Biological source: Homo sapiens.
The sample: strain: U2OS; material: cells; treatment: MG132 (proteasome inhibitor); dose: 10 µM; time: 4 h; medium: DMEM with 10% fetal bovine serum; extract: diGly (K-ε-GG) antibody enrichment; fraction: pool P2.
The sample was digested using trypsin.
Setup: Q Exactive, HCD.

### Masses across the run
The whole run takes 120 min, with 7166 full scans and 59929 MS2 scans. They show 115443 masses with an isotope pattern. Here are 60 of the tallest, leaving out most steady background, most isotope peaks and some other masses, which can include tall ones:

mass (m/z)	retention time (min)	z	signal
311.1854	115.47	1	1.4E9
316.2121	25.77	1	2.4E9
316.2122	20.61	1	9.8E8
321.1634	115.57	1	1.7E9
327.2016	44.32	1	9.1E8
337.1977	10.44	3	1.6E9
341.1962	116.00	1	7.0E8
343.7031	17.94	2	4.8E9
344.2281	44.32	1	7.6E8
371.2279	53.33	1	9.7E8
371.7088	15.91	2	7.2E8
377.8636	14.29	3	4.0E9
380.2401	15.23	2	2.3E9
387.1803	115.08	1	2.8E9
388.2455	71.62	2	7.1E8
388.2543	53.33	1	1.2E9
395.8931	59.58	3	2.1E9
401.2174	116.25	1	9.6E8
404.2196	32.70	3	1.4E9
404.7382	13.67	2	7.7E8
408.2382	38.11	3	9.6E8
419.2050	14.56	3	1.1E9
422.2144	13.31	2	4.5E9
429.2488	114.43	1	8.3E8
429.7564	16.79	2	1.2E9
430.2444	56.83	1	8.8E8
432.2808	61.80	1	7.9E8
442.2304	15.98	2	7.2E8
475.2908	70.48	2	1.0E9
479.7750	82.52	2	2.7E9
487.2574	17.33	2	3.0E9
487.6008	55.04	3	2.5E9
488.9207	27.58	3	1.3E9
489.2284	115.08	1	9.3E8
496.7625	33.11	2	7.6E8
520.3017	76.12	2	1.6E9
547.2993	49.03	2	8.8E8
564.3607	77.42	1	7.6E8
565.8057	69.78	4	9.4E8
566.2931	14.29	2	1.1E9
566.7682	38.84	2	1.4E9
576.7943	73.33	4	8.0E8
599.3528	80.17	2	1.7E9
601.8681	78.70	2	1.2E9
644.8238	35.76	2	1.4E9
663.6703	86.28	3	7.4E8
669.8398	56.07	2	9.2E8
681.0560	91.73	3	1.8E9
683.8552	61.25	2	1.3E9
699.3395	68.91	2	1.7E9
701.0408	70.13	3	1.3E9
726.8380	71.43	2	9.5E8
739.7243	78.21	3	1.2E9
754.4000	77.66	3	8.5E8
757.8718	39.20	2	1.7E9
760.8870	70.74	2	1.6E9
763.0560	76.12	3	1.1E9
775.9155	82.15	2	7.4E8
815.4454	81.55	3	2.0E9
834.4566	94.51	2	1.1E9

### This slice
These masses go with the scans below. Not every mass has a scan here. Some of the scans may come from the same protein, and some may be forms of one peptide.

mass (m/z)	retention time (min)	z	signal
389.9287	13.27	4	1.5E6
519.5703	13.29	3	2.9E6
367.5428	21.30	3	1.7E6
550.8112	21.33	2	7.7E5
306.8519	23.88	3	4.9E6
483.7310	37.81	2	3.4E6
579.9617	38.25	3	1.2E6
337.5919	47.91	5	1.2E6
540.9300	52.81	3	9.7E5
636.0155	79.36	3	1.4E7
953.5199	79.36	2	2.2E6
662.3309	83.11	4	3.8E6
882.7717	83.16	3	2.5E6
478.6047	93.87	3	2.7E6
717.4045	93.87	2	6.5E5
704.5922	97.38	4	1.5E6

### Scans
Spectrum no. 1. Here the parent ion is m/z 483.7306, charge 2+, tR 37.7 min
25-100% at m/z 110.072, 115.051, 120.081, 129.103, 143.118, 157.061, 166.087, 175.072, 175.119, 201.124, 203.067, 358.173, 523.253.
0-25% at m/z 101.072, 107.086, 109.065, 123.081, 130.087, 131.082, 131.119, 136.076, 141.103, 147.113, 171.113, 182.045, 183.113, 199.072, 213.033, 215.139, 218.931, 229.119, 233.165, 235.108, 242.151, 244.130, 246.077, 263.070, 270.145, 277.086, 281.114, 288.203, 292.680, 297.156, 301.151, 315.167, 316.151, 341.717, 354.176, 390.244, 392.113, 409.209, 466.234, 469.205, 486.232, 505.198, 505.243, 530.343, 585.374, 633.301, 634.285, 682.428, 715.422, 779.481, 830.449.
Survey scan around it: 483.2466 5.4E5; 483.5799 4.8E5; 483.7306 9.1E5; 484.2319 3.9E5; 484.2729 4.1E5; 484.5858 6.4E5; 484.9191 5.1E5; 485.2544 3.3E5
Call: SDLQK(gg)DF (0.65)
From: DNA primase small subunit (PRIM1, P49642), if the peptide is right
Assignments:
Imm-Q: 101.072
Imm-F: 120.081
y1: 166.087
a2: 175.072
b2: 203.067
y2: 281.114
b3: 316.151
int(QK(gg)D): 486.232
y3-H2O: 505.243
y3: 523.253
y4-H2O: 633.301
y4-NH3: 634.285

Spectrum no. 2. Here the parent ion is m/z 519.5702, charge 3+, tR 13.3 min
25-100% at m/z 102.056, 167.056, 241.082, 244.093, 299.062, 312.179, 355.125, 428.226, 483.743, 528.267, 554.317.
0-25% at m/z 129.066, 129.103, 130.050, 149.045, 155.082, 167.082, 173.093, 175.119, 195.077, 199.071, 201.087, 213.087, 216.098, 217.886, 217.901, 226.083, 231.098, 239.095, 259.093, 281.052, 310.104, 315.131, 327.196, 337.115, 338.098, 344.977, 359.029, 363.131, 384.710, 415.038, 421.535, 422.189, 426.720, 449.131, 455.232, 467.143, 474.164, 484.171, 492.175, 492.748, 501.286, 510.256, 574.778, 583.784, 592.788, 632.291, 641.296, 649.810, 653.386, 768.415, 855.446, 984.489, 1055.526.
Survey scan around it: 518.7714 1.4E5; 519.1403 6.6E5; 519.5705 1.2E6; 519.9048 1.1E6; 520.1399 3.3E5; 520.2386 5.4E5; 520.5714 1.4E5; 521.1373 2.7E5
Call: EENEAESDVK(gg)HR (0.99)
From: DNA primase small subunit (PRIM1, P49642)
Assignments:
a1: 102.056
int(EA-CO): 173.093
y1: 175.119
int(EA): 201.087
int(EN-CO): 216.098
int(EN-H2O): 226.083
a2: 231.098
b2-H2O: 241.082
int(EN): 244.093
b2: 259.093
y2: 312.179
int(NEA): 315.131
y4(2+): 327.196
b3-H2O: 355.125
y5(2+): 384.710
y6(2+): 428.226
y7-H2O(2+): 483.743
b4-H2O: 484.171
y7(2+): 492.748
y8(2+): 528.267
y3: 554.317
y9-H2O(2+): 583.784
y9(2+): 592.788
y10-NH3(2+): 641.296
y10(2+): 649.810
y4: 653.386
y5: 768.415
y6: 855.446
y7: 984.489
y8: 1055.526

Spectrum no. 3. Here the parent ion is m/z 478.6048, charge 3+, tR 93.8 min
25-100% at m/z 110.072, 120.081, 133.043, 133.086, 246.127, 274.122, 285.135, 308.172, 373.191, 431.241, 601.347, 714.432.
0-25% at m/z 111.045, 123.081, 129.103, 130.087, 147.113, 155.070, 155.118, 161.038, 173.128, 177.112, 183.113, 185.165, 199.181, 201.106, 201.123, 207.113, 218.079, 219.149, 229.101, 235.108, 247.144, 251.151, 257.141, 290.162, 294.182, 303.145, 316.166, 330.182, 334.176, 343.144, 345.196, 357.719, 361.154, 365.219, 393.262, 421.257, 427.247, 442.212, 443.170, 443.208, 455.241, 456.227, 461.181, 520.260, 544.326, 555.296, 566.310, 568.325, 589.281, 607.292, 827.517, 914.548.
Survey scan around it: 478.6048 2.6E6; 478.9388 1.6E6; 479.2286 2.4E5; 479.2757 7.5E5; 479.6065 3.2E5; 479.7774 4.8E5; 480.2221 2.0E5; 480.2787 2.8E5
Call: C(cam)LVFSLIGLHFK (0.99)
From: Protein mago nashi homolog 2 (MAGOHB, Q96A72) (or a close relative)
Assignments:
Imm-H: 110.072
Imm-F: 120.081
y1-H2O: 129.103
y1-NH3: 130.087
a1: 133.043
y1: 147.113
int(SL-CO): 173.128
int(SL-H2O): 183.113
int(SL): 201.123
int(FS-CO): 207.113
int(VF-CO): 219.149
int(FS): 235.108
a2: 246.127
int(VF): 247.144
int(LH): 251.151
int(HF-CO): 257.141
b2: 274.122
int(HF): 285.135
y2: 294.182
int(GLH): 308.172
int(VFS-H2O): 316.166
int(VFS): 334.176
a3: 345.196
y6(2+): 357.719
b3: 373.191
int(IGLH): 421.257
y3: 431.241
int(GLHF): 455.241
b4: 520.260
y4: 544.326
b5-H2O: 589.281
y5: 601.347
b5: 607.292
y6: 714.432
y7: 827.517
y8: 914.548

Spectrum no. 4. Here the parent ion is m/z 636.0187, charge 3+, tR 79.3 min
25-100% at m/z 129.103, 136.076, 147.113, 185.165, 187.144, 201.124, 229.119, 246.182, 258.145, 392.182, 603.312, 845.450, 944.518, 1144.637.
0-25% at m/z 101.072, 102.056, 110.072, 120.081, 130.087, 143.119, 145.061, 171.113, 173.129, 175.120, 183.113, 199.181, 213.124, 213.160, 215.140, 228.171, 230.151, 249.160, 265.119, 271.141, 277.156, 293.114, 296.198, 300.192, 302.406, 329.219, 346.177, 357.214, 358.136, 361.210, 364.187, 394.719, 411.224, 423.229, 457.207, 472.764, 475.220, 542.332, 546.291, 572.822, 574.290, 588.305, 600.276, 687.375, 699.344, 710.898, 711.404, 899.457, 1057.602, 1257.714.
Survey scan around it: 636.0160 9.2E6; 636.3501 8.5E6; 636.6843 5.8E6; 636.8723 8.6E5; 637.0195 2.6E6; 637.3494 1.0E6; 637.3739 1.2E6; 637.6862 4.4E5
Call: SGIVEYLSLVK(gg)GGQDVK (0.90)
From: DNA primase small subunit (PRIM1, P49642)
Assignments:
Imm-Q: 101.072
Imm-E: 102.056
y1-H2O: 129.103
y1-NH3: 130.087
Imm-Y: 136.076
int(GI-CO): 143.119
b2: 145.061
y1: 147.113
int(GI): 171.113
int(LS-CO): 173.129
int(LS-H2O): 183.113
int(IV-CO): 185.165
int(LS): 201.124
int(IV): 213.160
y2-H2O: 228.171
int(VE): 229.119
a3: 230.151
y2: 246.182
int(YL-CO): 249.160
b3: 258.145
int(EY-CO): 265.119
int(YL): 277.156
int(EY): 293.114
int(SLV): 300.192
a4: 329.219
int(YLS-H2O): 346.177
b4: 357.214
int(GGQD): 358.136
y3: 361.210
int(YLS): 364.187
int(VEY): 392.182
y7(2+): 423.229
y8(2+): 472.764
int(SLVK(gg)): 542.332
y5: 546.291
y10(2+): 572.822
y6: 603.312
y12(2+): 710.898
y12(2+) M+1: 711.404
y7: 845.450
y8: 944.518
y9: 1057.602
y10: 1144.637
y11: 1257.714

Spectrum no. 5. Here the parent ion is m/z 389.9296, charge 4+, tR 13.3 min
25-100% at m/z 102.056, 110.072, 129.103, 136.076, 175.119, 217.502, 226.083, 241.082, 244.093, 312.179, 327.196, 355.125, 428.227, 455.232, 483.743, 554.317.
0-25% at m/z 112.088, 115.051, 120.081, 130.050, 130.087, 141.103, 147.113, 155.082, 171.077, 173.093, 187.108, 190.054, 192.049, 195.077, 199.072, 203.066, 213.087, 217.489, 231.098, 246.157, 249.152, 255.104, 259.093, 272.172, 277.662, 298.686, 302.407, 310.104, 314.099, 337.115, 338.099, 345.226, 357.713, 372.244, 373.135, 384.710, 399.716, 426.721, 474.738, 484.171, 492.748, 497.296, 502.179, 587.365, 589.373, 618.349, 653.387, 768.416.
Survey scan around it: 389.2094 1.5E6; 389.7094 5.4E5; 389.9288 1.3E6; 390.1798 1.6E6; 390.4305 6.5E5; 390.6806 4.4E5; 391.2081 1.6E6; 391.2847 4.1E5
Same neutral mass as scan 2, at another charge and at about the same time. Shared peaks include scan 2's y2, y3, y4, y4(2+), y5, y5(2+), y6(2+) and y7(2+).
Call: EENEAESDVK(gg)HR (0.99)
From: DNA primase small subunit (PRIM1, P49642)
Assignments:
a1: 102.056
Imm-H: 110.072
Imm-R-NH3: 112.088
y1: 175.119
int(SD): 203.066
int(EN-H2O): 226.083
a2: 231.098
b2-H2O: 241.082
int(EN): 244.093
b2: 259.093
y3(2+): 277.662
y2: 312.179
y4(2+): 327.196
b3-H2O: 355.125
b3: 373.135
y5(2+): 384.710
y6(2+): 428.227
y7-H2O(2+): 483.743
b4-H2O: 484.171
y7(2+): 492.748
b4: 502.179
y3: 554.317
y4: 653.387
y5: 768.416

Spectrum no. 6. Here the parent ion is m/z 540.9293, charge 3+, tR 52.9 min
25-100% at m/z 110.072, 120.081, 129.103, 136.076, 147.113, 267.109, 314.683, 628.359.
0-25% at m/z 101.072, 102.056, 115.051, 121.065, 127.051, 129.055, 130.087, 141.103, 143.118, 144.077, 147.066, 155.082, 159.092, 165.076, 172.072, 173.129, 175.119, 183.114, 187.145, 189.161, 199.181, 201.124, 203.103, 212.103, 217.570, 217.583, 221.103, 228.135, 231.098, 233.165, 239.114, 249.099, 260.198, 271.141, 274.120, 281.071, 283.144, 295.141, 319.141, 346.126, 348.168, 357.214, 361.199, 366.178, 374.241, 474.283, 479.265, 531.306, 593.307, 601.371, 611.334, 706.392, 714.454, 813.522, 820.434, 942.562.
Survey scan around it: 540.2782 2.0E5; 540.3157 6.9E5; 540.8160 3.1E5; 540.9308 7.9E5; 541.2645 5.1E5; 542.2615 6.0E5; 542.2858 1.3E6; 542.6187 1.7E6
Call: NGFTEDSK(gg)PGIWR (0.99)
From: E3 ubiquitin-protein ligase pellino homolog 1 (PELI1, Q96FA3)
Assignments:
Imm-E: 102.056
Imm-F: 120.081
a2: 144.077
Imm-W: 159.092
b2: 172.072
y1: 175.119
y5(2+): 314.683
b3: 319.141
int(TED): 346.126
y2: 361.199
y3: 474.283
y7(2+): 479.265
y4: 531.306
y5-NH3: 611.334
y5: 628.359
Likely also present: HEVININLK, 2+, precursor 540.31. Ions: y1 147.113, y2 260.198, b2 267.109, b3 366.178, y3 374.241, b5 593.307, y5 601.371, b6 706.392, y6 714.454, y7 813.522, b7 820.434, y8 942.562

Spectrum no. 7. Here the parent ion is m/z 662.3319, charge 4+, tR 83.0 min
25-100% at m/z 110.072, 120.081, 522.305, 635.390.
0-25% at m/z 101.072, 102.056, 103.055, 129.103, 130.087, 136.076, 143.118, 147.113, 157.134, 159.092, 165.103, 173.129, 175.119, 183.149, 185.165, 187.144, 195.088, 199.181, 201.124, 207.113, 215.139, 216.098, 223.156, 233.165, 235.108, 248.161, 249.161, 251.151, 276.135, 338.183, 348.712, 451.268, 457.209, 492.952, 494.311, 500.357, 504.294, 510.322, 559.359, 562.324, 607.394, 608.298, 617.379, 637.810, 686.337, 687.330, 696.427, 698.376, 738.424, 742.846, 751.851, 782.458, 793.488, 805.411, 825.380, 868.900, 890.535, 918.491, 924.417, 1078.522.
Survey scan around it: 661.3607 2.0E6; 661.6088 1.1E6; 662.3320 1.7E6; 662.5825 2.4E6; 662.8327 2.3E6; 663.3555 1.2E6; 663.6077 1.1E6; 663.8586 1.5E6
Call: HLSLALFQSFETGHC(cam)LNETNVTK (0.99)
From: Diacylglycerol kinase alpha (DGKA, P23743)
Assignments:
Imm-Q: 101.072
Imm-E: 102.056
Imm-H: 110.072
Imm-F: 120.081
y1-H2O: 129.103
y1-NH3: 130.087
y1: 147.113
int(LS-CO): 173.129
int(GH): 195.088
int(LS): 201.124
int(SF-CO): 207.113
int(QS): 216.098
a2: 223.156
int(SF): 235.108
y2: 248.161
b2: 251.151
int(FQ): 276.135
b3: 338.183
b4: 451.268
a5: 494.311
b5-H2O: 504.294
b5: 522.305
y5: 562.324
a6: 607.394
y10(2+): 608.298
b6-H2O: 617.379
b6: 635.390
y12(2+): 687.330
y13-H2O(2+): 742.846
y13(2+): 751.851
b7: 782.458
y7: 805.411
y14(2+): 825.380
y15(2+): 868.900
y8: 918.491
y16-NH3(2+): 924.417
y9: 1078.522

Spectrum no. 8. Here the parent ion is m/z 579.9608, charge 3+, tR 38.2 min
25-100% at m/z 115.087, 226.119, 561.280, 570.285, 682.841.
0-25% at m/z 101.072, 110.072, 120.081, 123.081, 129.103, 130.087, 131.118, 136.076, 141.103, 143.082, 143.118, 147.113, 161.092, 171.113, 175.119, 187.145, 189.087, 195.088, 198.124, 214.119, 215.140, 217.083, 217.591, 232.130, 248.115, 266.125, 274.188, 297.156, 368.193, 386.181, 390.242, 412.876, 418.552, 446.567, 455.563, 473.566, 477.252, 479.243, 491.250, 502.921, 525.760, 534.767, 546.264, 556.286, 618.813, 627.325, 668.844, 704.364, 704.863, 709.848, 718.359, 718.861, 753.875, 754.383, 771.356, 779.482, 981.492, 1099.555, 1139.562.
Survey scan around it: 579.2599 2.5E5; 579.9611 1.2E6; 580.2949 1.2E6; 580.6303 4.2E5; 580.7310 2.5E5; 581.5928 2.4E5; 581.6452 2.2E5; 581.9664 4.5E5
Call: HGAPSPSHPISAPQAAAAA (0.99)
From: Nuclear pore complex protein Nup214 (NUP214, P35658)
Assignments:
Imm-Q: 101.072
Imm-H: 110.072
y2-H2O: 143.082
y2: 161.092
b2: 195.088
int(PQ-CO): 198.124
y3-H2O: 214.119
int(PQ): 226.119
y3: 232.130
b3-H2O: 248.115
b3: 266.125
int(APQ): 297.156
int(APQA): 368.193
b8(2+): 386.181
b10(2+): 491.250
b11-H2O(2+): 525.760
b11(2+): 534.767
b12-H2O(2+): 561.280
b12(2+): 570.285
b13(2+): 618.813
b14(2+): 682.841
b15-NH3(2+): 709.848
b15(2+): 718.359
b15(2+) M+1: 718.861
b16(2+): 753.875
b8: 771.356
b10: 981.492
b12: 1139.562

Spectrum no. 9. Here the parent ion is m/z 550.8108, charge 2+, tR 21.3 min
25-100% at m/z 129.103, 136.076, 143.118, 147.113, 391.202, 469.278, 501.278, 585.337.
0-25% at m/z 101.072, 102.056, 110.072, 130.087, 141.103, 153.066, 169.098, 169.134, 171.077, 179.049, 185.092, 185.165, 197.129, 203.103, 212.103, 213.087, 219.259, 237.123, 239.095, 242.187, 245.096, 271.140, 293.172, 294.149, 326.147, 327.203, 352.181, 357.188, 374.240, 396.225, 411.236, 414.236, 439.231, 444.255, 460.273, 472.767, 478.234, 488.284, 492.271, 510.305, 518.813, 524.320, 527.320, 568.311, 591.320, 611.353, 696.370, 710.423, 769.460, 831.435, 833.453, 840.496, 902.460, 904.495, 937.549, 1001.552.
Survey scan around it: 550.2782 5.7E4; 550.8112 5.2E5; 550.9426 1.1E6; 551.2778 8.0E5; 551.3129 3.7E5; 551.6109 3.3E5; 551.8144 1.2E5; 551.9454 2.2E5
Call: VPAK(gg)LSPM(ox)K (0.99)
From: Nuclear pore complex protein Nup214 (NUP214, P35658)
Assignments:
y1-H2O: 129.103
y1-NH3: 130.087
y1: 147.113
a2: 169.134
b2: 197.129
y2: 294.149
y3-CH4SO: 327.203
y3: 391.202
int(PAK(gg)): 411.236
y4-CH4SO: 414.236
y8-CH4SO(2+): 469.278
y4: 478.234
y8-H2O(2+): 492.271
y8(2+): 501.278
b4: 510.305
precursor-CH4SO(2+): 518.813
int(PAK(gg)L): 524.320
y5-CH4SO: 527.320
y5: 591.320
int(PAK(gg)LS): 611.353
b6: 710.423
y6-CH4SO: 769.460
y6: 833.453
y7-CH4SO: 840.496
y7: 904.495
y8-CH4SO: 937.549
y8: 1001.552

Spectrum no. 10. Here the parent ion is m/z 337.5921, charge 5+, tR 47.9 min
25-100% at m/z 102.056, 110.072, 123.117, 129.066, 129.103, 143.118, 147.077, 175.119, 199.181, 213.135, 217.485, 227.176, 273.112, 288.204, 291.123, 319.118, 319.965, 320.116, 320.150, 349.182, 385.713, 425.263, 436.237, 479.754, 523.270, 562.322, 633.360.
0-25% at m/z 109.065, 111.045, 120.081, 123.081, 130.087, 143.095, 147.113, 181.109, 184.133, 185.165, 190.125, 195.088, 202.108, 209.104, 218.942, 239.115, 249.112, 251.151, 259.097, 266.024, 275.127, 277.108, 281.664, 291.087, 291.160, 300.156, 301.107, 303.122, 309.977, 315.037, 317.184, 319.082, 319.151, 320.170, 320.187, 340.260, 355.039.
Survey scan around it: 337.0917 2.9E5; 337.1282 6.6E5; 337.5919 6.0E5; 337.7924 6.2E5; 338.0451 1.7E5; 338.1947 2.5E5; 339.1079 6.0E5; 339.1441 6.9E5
Call: LLLEGISSTHAHHLR (0.99)
From: Endophilin-B1 (SH3GLB1, Q9Y371)
Assignments:
Imm-E: 102.056
Imm-H: 110.072
y1: 175.119
int(HA-CO): 181.109
a2: 199.181
int(HA): 209.104
y3(2+): 213.135
b2: 227.176
int(TH): 239.115
int(HL): 251.151
int(HH): 275.127
y4(2+): 281.664
y2: 288.204
y7(3+): 291.160
int(LEG): 300.156
y5(2+): 317.184
y8(3+): 320.170
b3: 340.260
y9(3+): 349.182
y6(2+): 385.713
y3: 425.263
y7(2+): 436.237
y8(2+): 479.754
y9(2+): 523.270
y4: 562.322
y5: 633.360

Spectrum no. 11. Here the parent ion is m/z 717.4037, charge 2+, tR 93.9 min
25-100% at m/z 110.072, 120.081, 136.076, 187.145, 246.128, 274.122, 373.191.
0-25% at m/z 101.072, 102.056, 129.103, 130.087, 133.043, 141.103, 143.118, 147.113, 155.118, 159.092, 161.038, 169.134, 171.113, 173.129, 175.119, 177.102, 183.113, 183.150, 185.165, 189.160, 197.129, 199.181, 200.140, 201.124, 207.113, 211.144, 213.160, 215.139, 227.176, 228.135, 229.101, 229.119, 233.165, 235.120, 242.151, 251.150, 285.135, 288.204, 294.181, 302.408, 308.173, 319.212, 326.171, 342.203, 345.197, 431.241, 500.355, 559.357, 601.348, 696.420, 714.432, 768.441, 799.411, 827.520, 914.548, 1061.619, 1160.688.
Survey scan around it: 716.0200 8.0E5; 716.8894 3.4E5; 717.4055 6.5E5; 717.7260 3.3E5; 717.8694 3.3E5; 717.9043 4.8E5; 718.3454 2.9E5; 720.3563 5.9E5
The same neutral mass as scan 3, at another charge and at about the same time. The peaks in common include scan 3's b3, y1, y2, y3, y5, y6, y7 and y8.
Call: C(cam)LVFSLIGLHFK (0.99)
From: Protein mago nashi homolog 2 (MAGOHB, Q96A72) (or a close relative)
Assignments:
Imm-H: 110.072
Imm-F: 120.081
y1-H2O: 129.103
y1-NH3: 130.087
a1: 133.043
int(IG-CO): 143.118
y1: 147.113
int(IG): 171.113
int(SL-CO): 173.129
int(SL-H2O): 183.113
int(LV-CO): 185.165
int(LI-CO): 199.181
int(SL): 201.124
int(LV): 213.160
int(LI): 227.176
a2: 246.128
int(LH): 251.150
b2: 274.122
int(HF): 285.135
y2: 294.181
int(GLH): 308.173
a3: 345.197
b3: 373.191
y3: 431.241
y5: 601.348
y6: 714.432
y7: 827.520
y8: 914.548
y9: 1061.619
y10: 1160.688

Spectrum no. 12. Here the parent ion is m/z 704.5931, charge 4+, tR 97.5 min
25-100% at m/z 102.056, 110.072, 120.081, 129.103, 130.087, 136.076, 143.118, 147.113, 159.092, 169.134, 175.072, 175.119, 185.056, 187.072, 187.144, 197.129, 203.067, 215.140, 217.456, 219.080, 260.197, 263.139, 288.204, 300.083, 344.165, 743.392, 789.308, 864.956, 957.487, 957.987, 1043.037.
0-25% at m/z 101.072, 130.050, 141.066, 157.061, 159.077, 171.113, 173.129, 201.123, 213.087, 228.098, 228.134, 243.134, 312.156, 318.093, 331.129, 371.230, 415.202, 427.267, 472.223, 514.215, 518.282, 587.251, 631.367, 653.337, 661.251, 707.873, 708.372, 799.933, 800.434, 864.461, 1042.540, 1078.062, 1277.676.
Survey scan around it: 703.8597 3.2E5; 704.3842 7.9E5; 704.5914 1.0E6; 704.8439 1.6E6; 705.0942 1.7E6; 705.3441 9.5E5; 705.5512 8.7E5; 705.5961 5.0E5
Call: DSDPVM(ox)AGIGEEIAHFQK(gg)ELEELK (0.99)
From: Nuclear pore complex protein Nup214 (NUP214, P35658)
Assignments:
Imm-Q: 101.072
Imm-E: 102.056
Imm-H: 110.072
Imm-F: 120.081
y1-H2O: 129.103
y1-NH3: 130.087
int(GI-CO): 143.118
y1: 147.113
int(GE-CO): 159.077
int(PV-CO): 169.134
int(GI): 171.113
a2: 175.072
b2-H2O: 185.056
int(GE): 187.072
int(PV): 197.129
b2: 203.067
int(DP): 213.087
int(EI-CO): 215.140
int(M(ox)A): 219.080
int(GIG): 228.134
int(EI): 243.134
y2: 260.197
b3-H2O: 300.083
int(DPV): 312.156
b3: 318.093
int(PVM(ox)): 344.165
y3-H2O: 371.230
int(PVM(ox)A): 415.202
int(PVM(ox)AG): 472.223
b5: 514.215
y4: 518.282
y5: 631.367
b6: 661.251
y10(2+): 707.873
y10(2+) M+1: 708.372
y11(2+): 743.392
b8: 789.308
y12(2+): 799.933
y12(2+) M+1: 800.434
y13(2+): 864.461
y13(2+) M+1: 864.956
y15(2+): 957.487
y15(2+) M+1: 957.987
y17(2+): 1042.540
y17(2+) M+1: 1043.037
y18(2+): 1078.062
y9: 1277.676

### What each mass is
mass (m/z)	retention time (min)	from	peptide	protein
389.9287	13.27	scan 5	EENEAESDVK(gg)HR	PRIM1
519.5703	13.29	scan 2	EENEAESDVK(gg)HR	PRIM1
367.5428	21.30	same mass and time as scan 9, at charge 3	VPAK(gg)LSPM(ox)K	NUP214
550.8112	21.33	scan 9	VPAK(gg)LSPM(ox)K	NUP214
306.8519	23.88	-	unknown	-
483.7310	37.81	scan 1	SDLQK(gg)DF (uncertain)	PRIM1, if the peptide is right
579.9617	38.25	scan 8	HGAPSPSHPISAPQAAAAA	NUP214
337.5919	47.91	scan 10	LLLEGISSTHAHHLR	SH3GLB1
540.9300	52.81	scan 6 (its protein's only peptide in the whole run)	NGFTEDSK(gg)PGIWR	PELI1 (rests on one peptide)
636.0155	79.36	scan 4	SGIVEYLSLVK(gg)GGQDVK	PRIM1
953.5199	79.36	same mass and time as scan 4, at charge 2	SGIVEYLSLVK(gg)GGQDVK	PRIM1
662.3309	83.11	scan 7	HLSLALFQSFETGHC(cam)LNETNVTK	DGKA
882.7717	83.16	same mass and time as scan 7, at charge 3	HLSLALFQSFETGHC(cam)LNETNVTK	DGKA
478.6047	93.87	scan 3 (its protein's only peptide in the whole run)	C(cam)LVFSLIGLHFK	MAGOHB (or a close relative) (rests on one peptide)
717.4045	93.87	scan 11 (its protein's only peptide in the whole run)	C(cam)LVFSLIGLHFK	MAGOHB (or a close relative) (rests on one peptide)
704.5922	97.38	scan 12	DSDPVM(ox)AGIGEEIAHFQK(gg)ELEELK	NUP214

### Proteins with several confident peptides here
- Scans 2, 4 and 5: 2 peptides of DNA primase small subunit (PRIM1, P49642). These scans cover residues 183-199 and 368-379 of its 420 residues. Scan 1 may belong here too.
- Scans 8, 9 and 12: 3 peptides of Nuclear pore complex protein Nup214 (NUP214, P35658). These scans cover residues 698-721, 935-943 and 1077-1095 of its 2090 residues.